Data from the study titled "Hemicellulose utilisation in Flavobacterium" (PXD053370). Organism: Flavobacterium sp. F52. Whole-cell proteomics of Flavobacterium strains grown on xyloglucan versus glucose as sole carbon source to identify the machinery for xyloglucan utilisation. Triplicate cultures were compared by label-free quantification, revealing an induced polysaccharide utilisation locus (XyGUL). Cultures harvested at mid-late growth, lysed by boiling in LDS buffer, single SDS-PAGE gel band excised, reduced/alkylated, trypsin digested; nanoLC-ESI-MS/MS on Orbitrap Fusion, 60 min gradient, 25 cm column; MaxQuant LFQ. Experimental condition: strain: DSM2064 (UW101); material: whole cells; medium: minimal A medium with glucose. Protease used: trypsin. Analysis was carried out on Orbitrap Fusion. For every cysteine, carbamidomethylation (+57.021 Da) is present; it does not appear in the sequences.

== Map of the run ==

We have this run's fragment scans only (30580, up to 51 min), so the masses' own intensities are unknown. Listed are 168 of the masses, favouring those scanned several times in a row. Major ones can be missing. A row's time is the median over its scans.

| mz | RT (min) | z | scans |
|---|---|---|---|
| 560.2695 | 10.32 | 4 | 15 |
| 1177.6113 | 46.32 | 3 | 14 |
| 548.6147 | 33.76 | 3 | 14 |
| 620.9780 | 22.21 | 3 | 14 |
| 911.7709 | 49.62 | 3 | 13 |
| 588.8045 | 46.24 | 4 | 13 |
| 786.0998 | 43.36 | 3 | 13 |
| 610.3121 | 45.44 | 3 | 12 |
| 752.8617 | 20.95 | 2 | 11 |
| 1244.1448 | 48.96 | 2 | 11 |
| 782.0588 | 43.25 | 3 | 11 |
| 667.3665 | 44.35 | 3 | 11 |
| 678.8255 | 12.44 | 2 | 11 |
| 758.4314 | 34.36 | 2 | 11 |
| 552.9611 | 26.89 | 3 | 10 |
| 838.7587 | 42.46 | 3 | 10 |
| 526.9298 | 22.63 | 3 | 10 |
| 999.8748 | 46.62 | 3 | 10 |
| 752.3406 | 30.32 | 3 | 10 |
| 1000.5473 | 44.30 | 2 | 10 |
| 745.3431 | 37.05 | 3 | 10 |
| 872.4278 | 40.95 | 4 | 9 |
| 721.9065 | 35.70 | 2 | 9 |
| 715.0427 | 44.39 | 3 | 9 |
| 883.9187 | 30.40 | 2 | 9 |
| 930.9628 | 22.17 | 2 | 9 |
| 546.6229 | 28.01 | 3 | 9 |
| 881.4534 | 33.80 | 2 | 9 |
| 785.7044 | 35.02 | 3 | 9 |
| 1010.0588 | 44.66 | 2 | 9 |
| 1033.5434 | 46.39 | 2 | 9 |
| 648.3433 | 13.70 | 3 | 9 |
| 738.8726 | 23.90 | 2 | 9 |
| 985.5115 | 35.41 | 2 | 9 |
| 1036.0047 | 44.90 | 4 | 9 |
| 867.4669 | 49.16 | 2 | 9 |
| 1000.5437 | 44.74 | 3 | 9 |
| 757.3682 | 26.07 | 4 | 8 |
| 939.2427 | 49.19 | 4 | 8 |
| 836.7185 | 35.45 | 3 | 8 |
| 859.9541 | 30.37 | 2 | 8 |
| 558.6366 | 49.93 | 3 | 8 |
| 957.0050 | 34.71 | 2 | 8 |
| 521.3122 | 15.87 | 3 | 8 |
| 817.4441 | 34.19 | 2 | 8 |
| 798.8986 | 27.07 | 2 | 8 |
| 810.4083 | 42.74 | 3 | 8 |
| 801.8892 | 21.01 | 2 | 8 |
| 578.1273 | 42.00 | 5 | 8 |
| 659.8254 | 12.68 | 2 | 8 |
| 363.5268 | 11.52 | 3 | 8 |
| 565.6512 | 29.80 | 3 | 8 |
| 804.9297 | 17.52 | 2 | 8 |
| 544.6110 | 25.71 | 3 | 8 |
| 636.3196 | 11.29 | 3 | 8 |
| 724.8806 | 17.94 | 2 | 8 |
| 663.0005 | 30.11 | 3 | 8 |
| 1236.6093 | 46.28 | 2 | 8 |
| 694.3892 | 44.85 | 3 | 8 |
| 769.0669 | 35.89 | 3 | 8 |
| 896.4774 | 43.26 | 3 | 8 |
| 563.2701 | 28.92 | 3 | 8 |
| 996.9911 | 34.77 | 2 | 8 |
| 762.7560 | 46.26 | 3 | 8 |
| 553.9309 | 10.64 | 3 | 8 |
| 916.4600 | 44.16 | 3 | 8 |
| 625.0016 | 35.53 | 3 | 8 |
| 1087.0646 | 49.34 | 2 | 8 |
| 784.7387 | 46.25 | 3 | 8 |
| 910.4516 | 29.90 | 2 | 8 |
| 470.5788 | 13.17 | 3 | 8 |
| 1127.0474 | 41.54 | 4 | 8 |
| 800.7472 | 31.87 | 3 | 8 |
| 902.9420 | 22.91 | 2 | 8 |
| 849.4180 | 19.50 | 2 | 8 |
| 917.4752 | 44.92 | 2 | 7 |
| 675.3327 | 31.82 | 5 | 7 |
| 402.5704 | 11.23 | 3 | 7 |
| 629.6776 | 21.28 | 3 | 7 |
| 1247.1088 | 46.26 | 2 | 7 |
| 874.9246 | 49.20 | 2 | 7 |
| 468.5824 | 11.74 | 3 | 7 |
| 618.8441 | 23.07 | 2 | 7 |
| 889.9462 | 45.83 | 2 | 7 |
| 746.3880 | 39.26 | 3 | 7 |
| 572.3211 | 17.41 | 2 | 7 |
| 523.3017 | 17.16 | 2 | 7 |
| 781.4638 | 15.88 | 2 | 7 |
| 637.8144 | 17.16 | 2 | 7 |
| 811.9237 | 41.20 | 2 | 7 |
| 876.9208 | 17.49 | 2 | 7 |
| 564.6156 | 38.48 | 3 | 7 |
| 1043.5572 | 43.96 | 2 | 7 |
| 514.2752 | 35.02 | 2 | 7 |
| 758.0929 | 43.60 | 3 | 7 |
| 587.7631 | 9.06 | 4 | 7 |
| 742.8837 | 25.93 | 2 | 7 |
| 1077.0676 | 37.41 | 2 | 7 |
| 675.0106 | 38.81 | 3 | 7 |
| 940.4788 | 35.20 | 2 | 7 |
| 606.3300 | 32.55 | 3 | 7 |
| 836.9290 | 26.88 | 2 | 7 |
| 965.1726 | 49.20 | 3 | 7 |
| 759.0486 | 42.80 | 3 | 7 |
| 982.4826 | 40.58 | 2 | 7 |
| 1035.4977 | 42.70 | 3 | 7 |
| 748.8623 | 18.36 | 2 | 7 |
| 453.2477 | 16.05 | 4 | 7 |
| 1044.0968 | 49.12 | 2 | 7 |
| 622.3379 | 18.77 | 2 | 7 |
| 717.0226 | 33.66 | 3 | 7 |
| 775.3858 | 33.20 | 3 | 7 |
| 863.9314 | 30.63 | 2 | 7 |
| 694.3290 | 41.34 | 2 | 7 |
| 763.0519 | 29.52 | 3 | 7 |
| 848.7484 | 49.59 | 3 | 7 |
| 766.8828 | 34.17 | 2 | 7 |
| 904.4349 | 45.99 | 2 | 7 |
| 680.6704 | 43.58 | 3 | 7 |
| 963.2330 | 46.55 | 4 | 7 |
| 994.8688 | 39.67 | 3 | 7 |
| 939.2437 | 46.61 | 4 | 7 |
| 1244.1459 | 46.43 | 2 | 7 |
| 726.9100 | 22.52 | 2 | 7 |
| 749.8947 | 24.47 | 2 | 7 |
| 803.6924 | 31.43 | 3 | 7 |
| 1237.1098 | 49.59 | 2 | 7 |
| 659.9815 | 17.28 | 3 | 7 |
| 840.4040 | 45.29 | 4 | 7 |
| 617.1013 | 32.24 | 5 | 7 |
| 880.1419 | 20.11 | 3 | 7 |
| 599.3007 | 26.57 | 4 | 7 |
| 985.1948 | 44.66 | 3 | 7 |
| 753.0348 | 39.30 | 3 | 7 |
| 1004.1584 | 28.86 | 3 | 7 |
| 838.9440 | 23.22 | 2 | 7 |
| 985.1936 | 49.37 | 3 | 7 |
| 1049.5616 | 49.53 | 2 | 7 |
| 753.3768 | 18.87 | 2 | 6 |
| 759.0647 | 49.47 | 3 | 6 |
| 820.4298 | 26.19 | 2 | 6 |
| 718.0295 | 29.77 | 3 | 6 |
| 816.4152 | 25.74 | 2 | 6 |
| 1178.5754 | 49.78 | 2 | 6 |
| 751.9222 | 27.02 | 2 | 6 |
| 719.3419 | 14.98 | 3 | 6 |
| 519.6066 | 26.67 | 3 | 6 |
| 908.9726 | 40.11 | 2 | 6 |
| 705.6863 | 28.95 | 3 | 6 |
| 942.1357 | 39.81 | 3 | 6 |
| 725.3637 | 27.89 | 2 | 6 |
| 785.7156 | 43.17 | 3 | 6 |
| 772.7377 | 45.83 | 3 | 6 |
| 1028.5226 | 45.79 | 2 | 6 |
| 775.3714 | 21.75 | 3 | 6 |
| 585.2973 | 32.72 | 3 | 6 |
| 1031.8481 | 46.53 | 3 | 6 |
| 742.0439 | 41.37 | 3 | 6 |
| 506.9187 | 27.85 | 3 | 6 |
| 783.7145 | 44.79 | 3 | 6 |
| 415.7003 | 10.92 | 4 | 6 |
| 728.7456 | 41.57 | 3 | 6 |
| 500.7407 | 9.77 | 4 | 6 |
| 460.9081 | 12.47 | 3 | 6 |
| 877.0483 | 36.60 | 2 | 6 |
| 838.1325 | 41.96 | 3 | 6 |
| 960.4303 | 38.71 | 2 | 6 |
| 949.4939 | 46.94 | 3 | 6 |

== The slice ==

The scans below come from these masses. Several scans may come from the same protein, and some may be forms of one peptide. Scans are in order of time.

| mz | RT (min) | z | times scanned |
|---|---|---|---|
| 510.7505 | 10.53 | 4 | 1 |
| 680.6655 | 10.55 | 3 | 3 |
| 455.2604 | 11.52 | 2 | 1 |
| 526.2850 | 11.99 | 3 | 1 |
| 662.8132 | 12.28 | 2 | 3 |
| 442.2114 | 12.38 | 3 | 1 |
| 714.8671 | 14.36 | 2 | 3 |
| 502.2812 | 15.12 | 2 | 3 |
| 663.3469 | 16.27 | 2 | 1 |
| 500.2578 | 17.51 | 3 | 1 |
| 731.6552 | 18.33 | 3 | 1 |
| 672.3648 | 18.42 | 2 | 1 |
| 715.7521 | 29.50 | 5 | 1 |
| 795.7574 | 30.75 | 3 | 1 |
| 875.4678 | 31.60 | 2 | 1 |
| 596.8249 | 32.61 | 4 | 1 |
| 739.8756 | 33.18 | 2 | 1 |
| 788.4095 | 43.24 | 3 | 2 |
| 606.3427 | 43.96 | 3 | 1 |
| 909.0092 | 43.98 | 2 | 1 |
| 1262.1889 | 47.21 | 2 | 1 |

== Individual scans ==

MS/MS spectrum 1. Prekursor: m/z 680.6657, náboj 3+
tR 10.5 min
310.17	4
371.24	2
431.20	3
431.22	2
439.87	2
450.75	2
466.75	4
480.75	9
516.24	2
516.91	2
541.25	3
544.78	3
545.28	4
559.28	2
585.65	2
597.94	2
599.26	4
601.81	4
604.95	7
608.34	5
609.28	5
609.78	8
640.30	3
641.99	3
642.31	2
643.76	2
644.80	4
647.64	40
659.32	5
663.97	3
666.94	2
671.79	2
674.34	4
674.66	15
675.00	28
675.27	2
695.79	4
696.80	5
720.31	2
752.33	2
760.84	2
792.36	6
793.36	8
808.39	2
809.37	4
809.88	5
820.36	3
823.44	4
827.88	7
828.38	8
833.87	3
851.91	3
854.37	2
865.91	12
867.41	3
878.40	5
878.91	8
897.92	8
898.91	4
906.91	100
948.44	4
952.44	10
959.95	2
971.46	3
Candidate: VKGTASHAAHQNDDNALYK
Certainty: 0.99
Protein: Peptidase M20 (NU08_1999, A0A444VZV3, Flavobacterium anhuiense)
Peak annotations:
310.17,y2
480.75,b10++
544.78,b11++
545.28,b11++ 13C
604.95,y17+++
608.34,y5
609.28,y10++
644.80,y11++
647.64,y18+++
659.32,b13++
671.79,y12-NH3++
674.66,parent-H2O+++
675.00,parent-NH3+++
792.36,y14++
809.37,b16++
823.44,b9
827.88,y15++
828.38,y15++ 13C
865.91,b17++
878.40,y16++
897.92,y17-H2O++
906.91,y17++
952.44,y8

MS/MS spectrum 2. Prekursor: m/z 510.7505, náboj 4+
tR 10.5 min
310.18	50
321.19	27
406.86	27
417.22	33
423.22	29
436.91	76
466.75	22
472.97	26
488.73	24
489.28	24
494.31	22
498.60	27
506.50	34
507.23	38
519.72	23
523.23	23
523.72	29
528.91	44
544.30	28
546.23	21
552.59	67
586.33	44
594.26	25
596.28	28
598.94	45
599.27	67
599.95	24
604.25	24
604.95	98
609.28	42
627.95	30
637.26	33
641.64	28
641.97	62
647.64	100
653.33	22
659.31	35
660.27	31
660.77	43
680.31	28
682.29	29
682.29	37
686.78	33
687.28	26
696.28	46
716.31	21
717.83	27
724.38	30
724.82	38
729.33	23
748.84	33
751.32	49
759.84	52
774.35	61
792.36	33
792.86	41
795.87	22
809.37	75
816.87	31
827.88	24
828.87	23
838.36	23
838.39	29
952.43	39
The same neutral mass as scan 1, at another charge and at about the same time. The peaks in common include that scan's b16++, y2, y8, y10++, y14++, y15++, y17+++ and y18+++.
Candidate: VKGTASHAAHQNDDNALYK
Certainty: 0.99
Protein: Peptidase M20 (NU08_1999, A0A444VZV3, Flavobacterium anhuiense)
Peak annotations:
310.18,y2
494.31,y4
506.50,parent-NH3++++
544.30,b6
604.95,y17+++
609.28,y10++
647.64,y18+++
659.31,b13++
680.31,y12++
748.84,y13++
792.36,y14++
792.86,y14++ 13C
809.37,b16++
827.88,y15++
838.39,y7
952.43,y8

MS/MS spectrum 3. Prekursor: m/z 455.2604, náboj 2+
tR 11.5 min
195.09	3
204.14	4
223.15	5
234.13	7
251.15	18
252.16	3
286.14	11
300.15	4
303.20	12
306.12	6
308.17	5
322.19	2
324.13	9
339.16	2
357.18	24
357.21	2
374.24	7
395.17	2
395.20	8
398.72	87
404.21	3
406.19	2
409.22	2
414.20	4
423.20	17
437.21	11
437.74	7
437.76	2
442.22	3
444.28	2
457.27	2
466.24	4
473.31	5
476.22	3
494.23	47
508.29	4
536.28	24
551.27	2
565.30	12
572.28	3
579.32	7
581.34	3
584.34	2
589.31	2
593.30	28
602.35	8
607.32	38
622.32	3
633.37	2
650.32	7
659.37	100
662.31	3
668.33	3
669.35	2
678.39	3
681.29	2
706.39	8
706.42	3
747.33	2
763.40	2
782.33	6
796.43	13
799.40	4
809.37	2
Candidate: IHGEVAVGK
Certainty: 0.99
Protein: Integral membrane protein CcmA involved in cell shape determination (NU08_0648, A0A444W2G8, Flavobacterium anhuiense)
Peak annotations:
204.14,y2
223.15,a2
251.15,b2
286.14,internal GEV
300.15,internal EVA
303.20,y3
306.12,internal HGE-H2O
308.17,b3
324.13,internal HGE
357.18,internal GEVA
374.24,y4
398.72,y8++
409.22,a4
423.20,internal HGEV
437.21,b4
473.31,y5
508.29,a5
536.28,b5
579.32,a6
584.34,y6-H2O
589.31,b6-H2O
602.35,y6
607.32,b6
659.37,y7
678.39,a7
706.39,b7
763.40,b8
796.43,y8

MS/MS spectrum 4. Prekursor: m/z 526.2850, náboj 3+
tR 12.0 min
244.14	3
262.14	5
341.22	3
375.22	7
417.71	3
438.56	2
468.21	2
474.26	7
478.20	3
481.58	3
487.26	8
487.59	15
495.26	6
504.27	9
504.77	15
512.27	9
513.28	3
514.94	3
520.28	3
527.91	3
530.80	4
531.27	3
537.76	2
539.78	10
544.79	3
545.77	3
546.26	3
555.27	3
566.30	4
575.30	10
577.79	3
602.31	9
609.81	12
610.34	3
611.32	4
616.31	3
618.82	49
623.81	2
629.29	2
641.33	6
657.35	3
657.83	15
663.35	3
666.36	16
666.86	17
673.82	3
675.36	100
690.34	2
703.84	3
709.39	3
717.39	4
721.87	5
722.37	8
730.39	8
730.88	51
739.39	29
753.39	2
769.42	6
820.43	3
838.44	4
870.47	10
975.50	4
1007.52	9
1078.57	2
Candidate: VQLSAAHTKEHLDK
Certainty: 0.99
Protein: a variant or close relative of 2-amino-3-ketobutyrate coenzyme A ligase (kbl, A0ABY0LDL3, Flavobacterium anhuiense)
Peak annotations:
341.22,b3
375.22,y3
504.27,y8++
520.28,parent-H2O+++
531.27,y9-NH3++
539.78,y9++
566.30,y10-H2O++
575.30,y10++
609.81,y11-H2O++
618.82,y11++
641.33,y5
666.36,y12-H2O++
666.86,y12-H2O++ 13C
675.36,y12++
730.88,y13-NH3++
739.39,y13++
769.42,y6
870.47,y7
1007.52,y8
1078.57,y9

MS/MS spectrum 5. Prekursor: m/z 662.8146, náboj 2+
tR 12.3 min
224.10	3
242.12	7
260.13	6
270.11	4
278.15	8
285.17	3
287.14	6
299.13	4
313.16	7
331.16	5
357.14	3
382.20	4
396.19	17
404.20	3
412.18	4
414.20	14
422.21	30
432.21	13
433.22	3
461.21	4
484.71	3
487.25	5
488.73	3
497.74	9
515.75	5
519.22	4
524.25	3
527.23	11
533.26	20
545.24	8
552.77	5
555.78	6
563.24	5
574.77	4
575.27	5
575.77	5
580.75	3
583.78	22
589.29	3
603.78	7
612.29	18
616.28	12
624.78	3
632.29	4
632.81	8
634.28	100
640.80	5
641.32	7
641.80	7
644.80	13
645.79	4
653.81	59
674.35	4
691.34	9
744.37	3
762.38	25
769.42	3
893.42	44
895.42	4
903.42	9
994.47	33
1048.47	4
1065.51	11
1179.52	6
Candidate: TGTATMKPDGSMK
Certainty: 0.99
Peak annotations:
242.12,b3-H2O
260.13,b3
270.11,internal PDG
278.15,y2
331.16,b4
357.14,internal PDGS
404.20,y4-H2O
414.20,b5-H2O
422.21,y4
432.21,b5
488.73,y9-H2O++
497.74,y9++
519.22,y5-H2O
533.26,y10++
545.24,b6-H2O
563.24,b6
574.77,y11-H2O++
575.27,y11-NH3++
575.77,y11-NH3++ 13C
580.75,b12-H2O++
583.78,y11++
603.78,y12-NH3++
612.29,y12++
616.28,y6-H2O
634.28,y6
653.81,parent-H2O++
691.34,b7
744.37,y7-H2O
762.38,y7
893.42,y8
903.42,b9
994.47,y9
1048.47,y10-NH3
1065.51,y10

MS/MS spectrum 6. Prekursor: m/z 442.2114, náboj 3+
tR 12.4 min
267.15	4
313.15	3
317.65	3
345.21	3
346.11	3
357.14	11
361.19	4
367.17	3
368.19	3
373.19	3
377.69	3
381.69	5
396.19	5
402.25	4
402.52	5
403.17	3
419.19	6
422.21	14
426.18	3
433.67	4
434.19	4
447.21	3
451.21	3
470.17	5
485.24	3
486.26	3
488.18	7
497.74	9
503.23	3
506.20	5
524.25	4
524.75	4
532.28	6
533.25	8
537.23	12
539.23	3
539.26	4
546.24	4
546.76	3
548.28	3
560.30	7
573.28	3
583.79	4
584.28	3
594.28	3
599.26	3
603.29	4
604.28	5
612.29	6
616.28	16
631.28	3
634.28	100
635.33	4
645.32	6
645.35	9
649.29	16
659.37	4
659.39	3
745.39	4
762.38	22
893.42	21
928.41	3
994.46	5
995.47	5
Same neutral mass as scan 5, at another charge and at about the same time. The peaks in common include scan 5's y6, y7, y8, y9, y9++, y10++, y11++ and y12++.
Candidate: TGTATMKPDGSMK
Certainty: 0.99
Peak annotations:
313.15,b4-H2O
317.65,y6++
357.14,internal PDGS
361.19,internal TMK
381.69,y7++
422.21,y4
447.21,y8++
488.18,internal PDGSM
497.74,y9++
524.75,y10-NH3++
533.25,y10++
537.23,y5
583.79,y11++
603.29,y12-H2O++
612.29,y12++
616.28,y6-H2O
634.28,y6
762.38,y7
893.42,y8
994.46,y9
995.47,y9 13C

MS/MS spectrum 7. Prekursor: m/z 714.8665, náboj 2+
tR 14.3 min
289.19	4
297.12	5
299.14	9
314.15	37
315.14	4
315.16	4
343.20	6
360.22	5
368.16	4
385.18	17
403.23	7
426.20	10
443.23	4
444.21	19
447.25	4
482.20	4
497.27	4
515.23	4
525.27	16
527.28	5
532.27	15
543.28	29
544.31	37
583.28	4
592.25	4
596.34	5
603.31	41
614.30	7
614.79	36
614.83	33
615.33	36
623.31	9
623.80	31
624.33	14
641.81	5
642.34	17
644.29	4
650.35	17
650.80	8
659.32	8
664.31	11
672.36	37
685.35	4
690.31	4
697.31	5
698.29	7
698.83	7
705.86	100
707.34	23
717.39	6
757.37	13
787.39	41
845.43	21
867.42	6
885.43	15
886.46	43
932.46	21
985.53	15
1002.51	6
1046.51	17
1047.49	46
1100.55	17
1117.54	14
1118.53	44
Candidate: EAKDVVDGAPSNVK
Certainty: 0.99
Protein: Large ribosomal subunit protein bL12 (rplL, A0A1G5K7D0, Flavobacterium anhuiense)
Peak annotations:
299.14,internal PSN
315.16,internal AKD
343.20,y3-NH3
360.22,y3
426.20,b4-H2O
444.21,b4
447.25,y4
525.27,b5-H2O
527.28,y5-NH3
543.28,b5
544.31,y5
583.28,b12-H2O++
614.83,y12++
615.33,y12++ 13C
624.33,b6-H2O
641.81,b13++
642.34,b6
650.35,y13++
672.36,y7
705.86,parent-H2O++
757.37,b7
787.39,y8
867.42,b9-H2O
885.43,b9
886.46,y9
985.53,y10
1100.55,y11
Likely co-fragmented peptide: NAQANSEIAENAAK (2+, m/z 715.84): y3 289.19, b3 314.15, b4 385.18, y4 403.23, y5 532.27, y6 603.31, y8 845.43, y9 932.46, y10 1046.51, y11 1117.54

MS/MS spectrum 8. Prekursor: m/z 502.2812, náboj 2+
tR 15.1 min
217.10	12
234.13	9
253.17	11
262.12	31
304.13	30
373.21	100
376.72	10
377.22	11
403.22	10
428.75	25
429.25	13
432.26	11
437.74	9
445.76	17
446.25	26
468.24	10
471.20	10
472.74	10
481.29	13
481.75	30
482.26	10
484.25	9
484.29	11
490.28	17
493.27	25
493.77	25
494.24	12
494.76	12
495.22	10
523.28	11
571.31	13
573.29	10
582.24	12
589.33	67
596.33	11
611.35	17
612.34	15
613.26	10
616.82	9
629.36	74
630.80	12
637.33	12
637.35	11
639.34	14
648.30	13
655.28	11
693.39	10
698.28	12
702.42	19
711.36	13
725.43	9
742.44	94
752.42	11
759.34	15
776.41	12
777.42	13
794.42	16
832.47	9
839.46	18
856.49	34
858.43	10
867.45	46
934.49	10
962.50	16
Candidate: FNIQKPEK
Certainty: 0.98
Protein: Putative outer membrane protein (NU08_1077, A0A444W344, Flavobacterium anhuiense)
Peak annotations:
234.13,a2
262.12,b2
373.21,y3
428.75,y7++
493.77,parent-NH3++
611.35,y5-H2O
612.34,y5-NH3
629.36,y5
725.43,y6-NH3
742.44,y6
839.46,y7-NH3
856.49,y7

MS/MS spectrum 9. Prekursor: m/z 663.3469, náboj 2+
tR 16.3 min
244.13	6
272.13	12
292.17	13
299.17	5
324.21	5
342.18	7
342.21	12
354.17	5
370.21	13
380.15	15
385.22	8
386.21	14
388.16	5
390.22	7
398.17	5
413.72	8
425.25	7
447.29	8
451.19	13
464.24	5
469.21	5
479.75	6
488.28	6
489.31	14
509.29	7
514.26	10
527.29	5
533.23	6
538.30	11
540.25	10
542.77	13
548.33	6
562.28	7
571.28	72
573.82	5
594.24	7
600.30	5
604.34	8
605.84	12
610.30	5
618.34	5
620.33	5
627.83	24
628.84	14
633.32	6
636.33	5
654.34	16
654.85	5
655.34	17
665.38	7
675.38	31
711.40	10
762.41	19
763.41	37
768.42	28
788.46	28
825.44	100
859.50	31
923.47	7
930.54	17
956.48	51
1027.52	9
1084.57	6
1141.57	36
Candidate: ALGGAMGGYTTAKK
Certainty: 0.99
Protein: 2-amino-3-ketobutyrate coenzyme A ligase (kbl, A0ABY0LDL3, Flavobacterium anhuiense)
Peak annotations:
299.17,b4
342.21,a5
370.21,b5
447.29,y4
514.26,y10++
542.77,y11++
548.33,y5
562.28,y12-H2O++
571.28,y12++
627.83,y13++
654.34,parent-H2O++
711.40,y6
768.42,y7
825.44,y8
956.48,y9
1027.52,y10
1141.57,y12

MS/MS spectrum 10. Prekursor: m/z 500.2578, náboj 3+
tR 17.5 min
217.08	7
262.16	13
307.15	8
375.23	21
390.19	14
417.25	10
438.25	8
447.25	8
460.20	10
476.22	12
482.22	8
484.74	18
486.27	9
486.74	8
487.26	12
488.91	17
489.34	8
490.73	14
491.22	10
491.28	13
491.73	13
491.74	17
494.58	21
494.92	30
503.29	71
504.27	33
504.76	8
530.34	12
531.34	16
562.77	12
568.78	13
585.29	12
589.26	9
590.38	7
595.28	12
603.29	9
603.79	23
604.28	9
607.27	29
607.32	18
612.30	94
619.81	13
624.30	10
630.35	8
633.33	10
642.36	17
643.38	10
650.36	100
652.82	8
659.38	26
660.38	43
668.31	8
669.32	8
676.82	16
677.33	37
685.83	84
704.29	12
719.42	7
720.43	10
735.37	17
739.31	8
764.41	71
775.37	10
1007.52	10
Candidate: KFSEDKNFQLSR
Certainty: 0.99
Peak annotations:
217.08,internal SE
262.16,y2
375.23,y3
438.25,y7-NH3++
460.20,internal SEDK
486.27,y4-NH3
494.58,parent-NH3+++
494.92,parent-NH3+++ 13C
503.29,y4
504.27,y8++
562.77,b9++
568.78,y9++
589.26,b5-H2O
603.29,y10-H2O++
603.79,y10-NH3++
607.27,b5
612.30,y10++
633.33,y5-NH3
650.36,y5
676.82,y11-H2O++
677.33,y11-NH3++
685.83,y11++
735.37,b6
764.41,y6
1007.52,y8

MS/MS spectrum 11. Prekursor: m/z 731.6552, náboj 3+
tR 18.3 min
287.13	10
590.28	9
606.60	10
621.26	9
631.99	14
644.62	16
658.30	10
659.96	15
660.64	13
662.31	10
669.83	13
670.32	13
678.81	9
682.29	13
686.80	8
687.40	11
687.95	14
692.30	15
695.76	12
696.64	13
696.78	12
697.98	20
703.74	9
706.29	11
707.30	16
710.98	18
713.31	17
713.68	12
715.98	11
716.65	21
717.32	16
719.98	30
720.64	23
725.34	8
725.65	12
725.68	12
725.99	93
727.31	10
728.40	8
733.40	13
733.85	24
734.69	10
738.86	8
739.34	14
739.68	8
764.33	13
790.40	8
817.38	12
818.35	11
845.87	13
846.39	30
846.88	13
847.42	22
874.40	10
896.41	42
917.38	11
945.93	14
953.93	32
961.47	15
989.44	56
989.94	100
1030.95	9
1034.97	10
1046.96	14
Candidate: TNADTGFMHESFHKDDVNK
Certainty: 0.90
Protein: Twin-arginine translocation pathway signal protein (NU08_4191, A0A444VT22, Flavobacterium anhuiense)
Peak annotations:
287.13,b3
590.28,y5
659.96,y17+++
697.98,y18+++
707.30,b7
725.65,parent-H2O+++
725.99,parent-NH3+++
817.38,y13++
896.41,y15++
917.38,b16++
953.93,y16++
989.44,y17++
989.94,y17++ 13C

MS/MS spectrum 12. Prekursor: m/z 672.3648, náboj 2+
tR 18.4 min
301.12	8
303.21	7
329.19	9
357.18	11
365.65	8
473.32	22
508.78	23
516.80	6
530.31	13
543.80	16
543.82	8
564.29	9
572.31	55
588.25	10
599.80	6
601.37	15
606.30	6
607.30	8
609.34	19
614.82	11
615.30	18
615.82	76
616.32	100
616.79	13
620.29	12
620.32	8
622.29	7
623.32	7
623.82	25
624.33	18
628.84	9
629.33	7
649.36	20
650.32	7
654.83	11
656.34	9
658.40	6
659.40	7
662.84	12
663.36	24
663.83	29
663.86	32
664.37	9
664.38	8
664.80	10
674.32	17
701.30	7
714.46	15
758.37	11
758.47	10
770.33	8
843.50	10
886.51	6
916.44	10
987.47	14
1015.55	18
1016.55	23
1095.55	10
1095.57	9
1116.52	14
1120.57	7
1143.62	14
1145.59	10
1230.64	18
Candidate: ISGAGDELQGIKR
Certainty: 0.99
Protein: Methylmalonyl-CoA mutase metallochaperone MeaB (SAMN02927916_3047, A0ABY0LVS8, Flavobacterium anhuiense)
Peak annotations:
303.21,y2
473.32,y4
543.80,y10++
572.31,y11++
601.37,y5
607.30,y12-NH3++
615.82,y12++
616.32,y12++ 13C
663.36,parent-H2O++
663.86,parent-NH3++
714.46,y6
843.50,y7
1015.55,y9
1016.55,y9 13C
1143.62,y11
1230.64,y12

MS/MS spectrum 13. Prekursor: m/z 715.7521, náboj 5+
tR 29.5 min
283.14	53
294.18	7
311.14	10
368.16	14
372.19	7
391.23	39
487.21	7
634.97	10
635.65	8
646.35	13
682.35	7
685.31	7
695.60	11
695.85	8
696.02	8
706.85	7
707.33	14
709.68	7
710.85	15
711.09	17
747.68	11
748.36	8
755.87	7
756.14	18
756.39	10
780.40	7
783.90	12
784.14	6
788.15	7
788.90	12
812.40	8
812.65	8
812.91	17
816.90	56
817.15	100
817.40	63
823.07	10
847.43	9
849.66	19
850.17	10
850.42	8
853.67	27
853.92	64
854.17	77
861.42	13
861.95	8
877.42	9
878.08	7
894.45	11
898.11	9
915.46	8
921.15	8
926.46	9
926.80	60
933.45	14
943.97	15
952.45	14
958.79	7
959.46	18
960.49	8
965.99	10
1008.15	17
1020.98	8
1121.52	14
Candidate: YFDENKPTLLLNSHHDTVRPNQAYTNDPFK
Certainty: 0.90
Protein: Peptidase M20 (NU08_1999, A0A444VZV3, Flavobacterium anhuiense)
Peak annotations:
283.14,a2
294.18,y2
311.14,b2
372.19,internal ENK
391.23,y3
634.97,y16+++
709.68,y18+++
747.68,y19+++
816.90,y14-H2O++
817.40,y14-NH3++
823.07,y21+++
894.45,y23+++
926.80,y24+++

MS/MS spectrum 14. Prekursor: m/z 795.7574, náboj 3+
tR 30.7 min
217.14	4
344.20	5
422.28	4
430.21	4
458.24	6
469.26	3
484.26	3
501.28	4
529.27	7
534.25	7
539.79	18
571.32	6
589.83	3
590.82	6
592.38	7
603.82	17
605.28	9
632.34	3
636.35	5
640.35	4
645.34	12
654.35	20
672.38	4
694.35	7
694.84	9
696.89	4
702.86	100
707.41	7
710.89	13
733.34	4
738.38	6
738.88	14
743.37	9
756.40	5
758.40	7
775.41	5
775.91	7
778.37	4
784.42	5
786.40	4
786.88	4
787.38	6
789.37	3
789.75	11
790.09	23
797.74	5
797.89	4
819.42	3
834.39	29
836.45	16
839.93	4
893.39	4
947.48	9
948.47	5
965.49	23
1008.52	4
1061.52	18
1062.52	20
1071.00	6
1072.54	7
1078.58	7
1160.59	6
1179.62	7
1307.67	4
Candidate: IKEHLQSELQTIEEN[Deamidated]GIFKK
Certainty: 0.98
Peak annotations:
422.28,y3
539.79,b9++
592.38,y5
603.82,b10++
645.34,b11-H2O++
654.35,b11++
707.41,y6
710.89,b12++
775.41,b13++
775.91,b13++ 13C
789.75,parent-H2O+++
790.09,parent-NH3+++
819.42,b7-NH3
836.45,b7
839.93,b14++
947.48,b8-H2O
948.47,b8-NH3
965.49,b8
1072.54,y18++
1078.58,b9
1179.62,y10
1307.67,y11

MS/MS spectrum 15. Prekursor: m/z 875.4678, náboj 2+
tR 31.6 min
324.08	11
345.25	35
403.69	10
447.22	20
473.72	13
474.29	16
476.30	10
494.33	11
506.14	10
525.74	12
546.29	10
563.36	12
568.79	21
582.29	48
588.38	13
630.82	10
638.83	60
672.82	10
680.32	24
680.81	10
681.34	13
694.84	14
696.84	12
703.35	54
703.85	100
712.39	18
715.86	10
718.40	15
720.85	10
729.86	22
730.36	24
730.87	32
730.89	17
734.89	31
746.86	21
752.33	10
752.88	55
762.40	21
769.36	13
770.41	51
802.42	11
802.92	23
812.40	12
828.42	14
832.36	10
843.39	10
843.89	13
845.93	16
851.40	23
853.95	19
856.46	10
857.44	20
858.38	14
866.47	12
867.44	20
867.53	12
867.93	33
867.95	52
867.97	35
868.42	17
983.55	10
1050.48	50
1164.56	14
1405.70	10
Candidate: VTDRYTNAEILEVVK
Certainty: 0.90
Protein: Peptidase M20 (NU08_1999, A0A444VZV3, Flavobacterium anhuiense)
Peak annotations:
345.25,y3
474.29,y4
525.74,b9++
582.29,b10++
638.83,b11++
703.35,b12++
752.88,b13++
802.42,b14++
866.47,parent-H2O++
1050.48,b9
1405.70,b12

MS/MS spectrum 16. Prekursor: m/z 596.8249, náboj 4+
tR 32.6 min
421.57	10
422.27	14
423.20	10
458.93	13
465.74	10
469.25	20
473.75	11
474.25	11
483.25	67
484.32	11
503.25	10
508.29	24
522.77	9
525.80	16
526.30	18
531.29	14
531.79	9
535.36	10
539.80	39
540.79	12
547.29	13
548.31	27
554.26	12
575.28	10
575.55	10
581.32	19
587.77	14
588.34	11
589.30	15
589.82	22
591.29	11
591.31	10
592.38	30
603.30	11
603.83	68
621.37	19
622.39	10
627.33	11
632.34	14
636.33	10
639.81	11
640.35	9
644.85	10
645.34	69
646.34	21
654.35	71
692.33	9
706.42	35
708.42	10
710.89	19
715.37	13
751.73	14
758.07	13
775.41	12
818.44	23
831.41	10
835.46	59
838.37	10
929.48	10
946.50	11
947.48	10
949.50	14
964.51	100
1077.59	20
Compared with scan 14, the neutral mass is about 0.98 Da lighter. Recurring here: scan 14's b9++, b10++, b11++, b12++, b13++, y3 and y5. Moved by the same mass: that scan's y6 to 706.42.
Candidate: IKEHLQSELQTIEENGIFKK
Certainty: 0.99
Peak annotations:
422.27,y3
473.75,y8-H2O++
474.25,b8-H2O++
483.25,b8++
508.29,b4
535.36,y4
539.80,b9++
581.32,y10-NH3++
589.82,y10++
592.38,y5
603.83,b10++
621.37,b5
644.85,y11-H2O++
645.34,b11-H2O++
654.35,b11++
706.42,y6
710.89,b12++
775.41,b13++
818.44,y14++
835.46,y7
946.50,y8-H2O
947.48,b8-H2O
964.51,y8
1077.59,y9

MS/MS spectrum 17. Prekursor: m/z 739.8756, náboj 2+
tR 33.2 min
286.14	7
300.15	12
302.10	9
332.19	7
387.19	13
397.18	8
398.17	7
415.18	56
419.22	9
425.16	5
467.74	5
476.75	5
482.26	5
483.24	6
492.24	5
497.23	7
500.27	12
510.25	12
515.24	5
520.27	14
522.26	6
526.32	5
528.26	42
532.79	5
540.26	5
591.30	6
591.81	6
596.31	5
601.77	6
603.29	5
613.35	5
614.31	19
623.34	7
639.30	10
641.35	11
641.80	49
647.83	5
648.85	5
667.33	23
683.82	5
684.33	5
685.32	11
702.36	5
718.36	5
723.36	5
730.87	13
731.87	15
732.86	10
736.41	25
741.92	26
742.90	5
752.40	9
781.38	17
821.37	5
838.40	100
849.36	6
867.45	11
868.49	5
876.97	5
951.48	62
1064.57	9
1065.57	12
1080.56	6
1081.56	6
Candidate: LDGELIGNFTSQGK
Certainty: 0.99
Protein: Integral membrane protein CcmA involved in cell shape determination (NU08_0648, A0A444W2G8, Flavobacterium anhuiense)
Peak annotations:
286.14,b3
300.15,internal GEL
332.19,y3
387.19,a4
415.18,b4
419.22,y4
467.74,y9-NH3++
500.27,a5
510.25,b5-H2O
520.27,y5
528.26,b5
532.79,y10++
613.35,a6
623.34,b6-H2O
641.35,b6
667.33,y6
730.87,parent-H2O++
781.38,y7
821.37,y8-NH3
838.40,y8
951.48,y9
1064.57,y10

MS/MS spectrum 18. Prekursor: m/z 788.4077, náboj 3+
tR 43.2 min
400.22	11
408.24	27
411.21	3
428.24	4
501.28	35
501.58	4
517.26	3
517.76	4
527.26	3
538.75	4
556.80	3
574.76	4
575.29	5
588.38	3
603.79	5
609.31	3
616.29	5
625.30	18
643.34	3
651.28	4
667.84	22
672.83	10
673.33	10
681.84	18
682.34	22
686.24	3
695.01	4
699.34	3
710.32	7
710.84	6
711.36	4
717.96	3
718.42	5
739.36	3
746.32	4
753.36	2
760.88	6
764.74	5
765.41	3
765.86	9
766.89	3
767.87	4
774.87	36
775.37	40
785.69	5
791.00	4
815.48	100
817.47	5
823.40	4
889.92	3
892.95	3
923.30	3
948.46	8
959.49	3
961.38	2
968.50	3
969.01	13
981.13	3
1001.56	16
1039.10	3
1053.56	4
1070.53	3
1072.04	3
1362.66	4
Candidate: AGEGIGGPHTGVDTIWPMSIVLR
Certainty: 0.90
Protein: Twin-arginine translocation pathway signal protein (NU08_4191, A0A444VT22, Flavobacterium anhuiense)
Peak annotations:
408.24,y7++
501.28,y8++
517.26,b12++
574.76,b13++
616.29,b14-H2O++
625.30,b14++
672.83,b15-H2O++
673.33,b15-H2O++ 13C
681.84,b15++
682.34,b15++ 13C
718.42,y6
765.86,b16-H2O++
774.87,b16++
775.37,b16++ 13C
815.48,y7
823.40,b17++
959.49,y18-H2O++
968.50,y18++
1001.56,y8
1053.56,y20++
1362.66,b15

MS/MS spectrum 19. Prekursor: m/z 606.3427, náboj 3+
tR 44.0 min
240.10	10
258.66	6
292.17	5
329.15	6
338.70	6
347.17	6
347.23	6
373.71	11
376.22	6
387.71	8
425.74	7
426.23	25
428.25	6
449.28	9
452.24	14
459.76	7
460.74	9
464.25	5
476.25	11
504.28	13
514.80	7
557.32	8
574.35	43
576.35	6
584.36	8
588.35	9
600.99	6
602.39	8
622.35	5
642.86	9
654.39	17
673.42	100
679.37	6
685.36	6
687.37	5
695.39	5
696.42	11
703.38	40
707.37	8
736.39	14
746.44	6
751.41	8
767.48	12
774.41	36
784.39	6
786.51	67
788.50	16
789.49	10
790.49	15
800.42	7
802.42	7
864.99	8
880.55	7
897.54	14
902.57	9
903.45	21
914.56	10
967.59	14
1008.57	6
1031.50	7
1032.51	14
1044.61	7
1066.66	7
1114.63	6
Candidate: ADLKQFAEQLVNLTVK
Certainty: 0.99
Protein: Large ribosomal subunit protein bL12 (rplL, A0A1G5K7D0, Flavobacterium anhuiense)
Peak annotations:
347.17,internal QFA
347.23,y3
387.71,b7++
428.25,b4
449.28,y8-NH3++
452.24,b8++
574.35,y5
622.35,y11-H2O++
673.42,y6
679.37,b12++
685.36,b6-H2O
695.39,y12++
703.38,b6
774.41,b7
786.51,y7
864.99,y15-NH3++
897.54,y8-NH3
903.45,b8
914.56,y8
1031.50,b9
1114.63,y10

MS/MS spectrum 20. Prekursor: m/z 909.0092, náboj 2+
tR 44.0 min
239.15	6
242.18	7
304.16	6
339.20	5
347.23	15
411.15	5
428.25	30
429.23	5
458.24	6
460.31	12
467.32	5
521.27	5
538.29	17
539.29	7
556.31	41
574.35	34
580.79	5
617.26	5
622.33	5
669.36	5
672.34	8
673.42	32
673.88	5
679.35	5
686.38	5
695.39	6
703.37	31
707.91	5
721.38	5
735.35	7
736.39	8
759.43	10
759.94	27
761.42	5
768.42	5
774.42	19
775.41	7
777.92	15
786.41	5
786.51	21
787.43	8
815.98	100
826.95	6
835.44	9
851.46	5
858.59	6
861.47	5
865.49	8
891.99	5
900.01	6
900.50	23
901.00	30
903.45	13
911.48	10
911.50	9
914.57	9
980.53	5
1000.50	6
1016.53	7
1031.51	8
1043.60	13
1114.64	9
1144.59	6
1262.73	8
Same neutral mass as scan 19, in a different charge state and at about the same time. The peaks in common include that scan's b12++, y3, y5, y6, y7, y8, y10 and y12++.
Candidate: ADLKQFAEQLVNLTVK
Certainty: 0.99
Protein: Large ribosomal subunit protein bL12 (rplL, A0A1G5K7D0, Flavobacterium anhuiense)
Peak annotations:
242.18,internal LK
347.23,y3
428.25,b4
460.31,y4
538.29,b5-H2O
539.29,b5-NH3
556.31,b5
574.35,y5
622.33,b11++
673.42,y6
679.35,b12++
686.38,y12-H2O++
695.39,y12++
703.37,b6
759.43,y13++
774.42,b7
777.92,b14-NH3++
786.41,b14++
786.51,y7
815.98,y14++
826.95,b15-H2O++
900.01,parent-H2O++
900.50,parent-NH3++
901.00,parent-NH3++ 13C
903.45,b8
914.57,y8
1031.51,b9
1043.60,y9
1114.64,y10
1144.59,b10

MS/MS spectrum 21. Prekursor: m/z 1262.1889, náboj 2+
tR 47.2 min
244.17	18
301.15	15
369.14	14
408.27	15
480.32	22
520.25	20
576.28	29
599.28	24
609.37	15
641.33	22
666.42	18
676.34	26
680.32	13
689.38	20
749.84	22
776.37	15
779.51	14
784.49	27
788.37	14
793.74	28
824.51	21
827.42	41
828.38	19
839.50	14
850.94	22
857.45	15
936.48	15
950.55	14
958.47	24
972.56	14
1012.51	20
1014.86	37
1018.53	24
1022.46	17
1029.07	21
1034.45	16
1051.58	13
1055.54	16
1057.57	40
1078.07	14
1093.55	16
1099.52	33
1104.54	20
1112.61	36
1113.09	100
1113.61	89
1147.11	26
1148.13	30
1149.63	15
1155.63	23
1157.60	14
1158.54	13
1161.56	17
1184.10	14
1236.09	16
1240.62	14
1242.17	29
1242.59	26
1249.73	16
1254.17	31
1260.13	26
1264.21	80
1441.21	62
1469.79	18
Candidate: LSVPVGLINGWIQQTLQFNNPGK
Certainty: 0.90
Peak annotations:
666.42,b7
676.34,y6
779.51,b8
950.55,b10
1018.53,y9
1112.61,y20++
1249.73,b12

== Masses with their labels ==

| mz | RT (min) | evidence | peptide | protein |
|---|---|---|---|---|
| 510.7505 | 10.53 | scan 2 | VKGTASHAAHQNDDNALYK | Peptidase M20 (A0A444VZV3) |
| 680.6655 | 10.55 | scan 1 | VKGTASHAAHQNDDNALYK | Peptidase M20 (A0A444VZV3) |
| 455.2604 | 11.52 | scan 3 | IHGEVAVGK | Integral membrane protein CcmA involved in cell shape determination (A0A444W2G8) |
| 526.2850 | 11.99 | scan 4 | VQLSAAHTKEHLDK | a variant or close relative of kbl |
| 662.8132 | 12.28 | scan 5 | TGTATMKPDGSMK | - |
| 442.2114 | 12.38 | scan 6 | TGTATMKPDGSMK | - |
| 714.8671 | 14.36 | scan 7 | EAKDVVDGAPSNVK | rplL |
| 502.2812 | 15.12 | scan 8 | FNIQKPEK | Putative outer membrane protein (A0A444W344) |
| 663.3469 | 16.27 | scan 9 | ALGGAMGGYTTAKK | kbl |
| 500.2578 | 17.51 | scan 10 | KFSEDKNFQLSR | - |
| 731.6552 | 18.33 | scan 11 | TNADTGFMHESFHKDDVNK | Twin-arginine translocation pathway signal protein (A0A444VT22) |
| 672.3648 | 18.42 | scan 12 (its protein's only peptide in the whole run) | ISGAGDELQGIKR | Methylmalonyl-CoA mutase metallochaperone MeaB (A0ABY0LVS8) (rests on one peptide) |
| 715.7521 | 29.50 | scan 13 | YFDENKPTLLLNSHHDTVRPNQAYTNDPFK | Peptidase M20 (A0A444VZV3) |
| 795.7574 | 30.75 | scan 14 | IKEHLQSELQTIEEN[Deamidated]GIFKK | - |
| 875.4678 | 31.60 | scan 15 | VTDRYTNAEILEVVK | Peptidase M20 (A0A444VZV3) |
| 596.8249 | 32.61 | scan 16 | IKEHLQSELQTIEENGIFKK | - |
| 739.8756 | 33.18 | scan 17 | LDGELIGNFTSQGK | Integral membrane protein CcmA involved in cell shape determination (A0A444W2G8) |
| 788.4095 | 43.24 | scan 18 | AGEGIGGPHTGVDTIWPMSIVLR | Twin-arginine translocation pathway signal protein (A0A444VT22) |
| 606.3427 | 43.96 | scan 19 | ADLKQFAEQLVNLTVK | rplL |
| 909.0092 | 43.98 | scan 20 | ADLKQFAEQLVNLTVK | rplL |
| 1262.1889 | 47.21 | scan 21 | LSVPVGLINGWIQQTLQFNNPGK | - |

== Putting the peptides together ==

- Scans 1, 2, 13 and 15: 3 peptides of Peptidase M20 (NU08_1999, A0A444VZV3, Flavobacterium anhuiense). These scans cover residues 59-88, 181-199 and 250-264 of its 356 residues.
- Scans 3 and 17: 2 peptides of Integral membrane protein CcmA involved in cell shape determination (NU08_0648, A0A444W2G8, Flavobacterium anhuiense). These scans cover residues 37-50 and 92-100 of its 132 residues.
- Scans 4 and 9: 2 peptides of 2-amino-3-ketobutyrate coenzyme A ligase (kbl, A0ABY0LDL3, Flavobacterium anhuiense) or of its close relatives.
- Scans 7, 19 and 20: 2 peptides of Large ribosomal subunit protein bL12 (rplL, A0A1G5K7D0, Flavobacterium anhuiense). These scans cover residues 2-17 and 85-98 of its 123 residues.
- Scans 11 and 18: 2 peptides of Twin-arginine translocation pathway signal protein (NU08_4191, A0A444VT22, Flavobacterium anhuiense). These scans cover residues 394-416 and 436-454 of its 487 residues.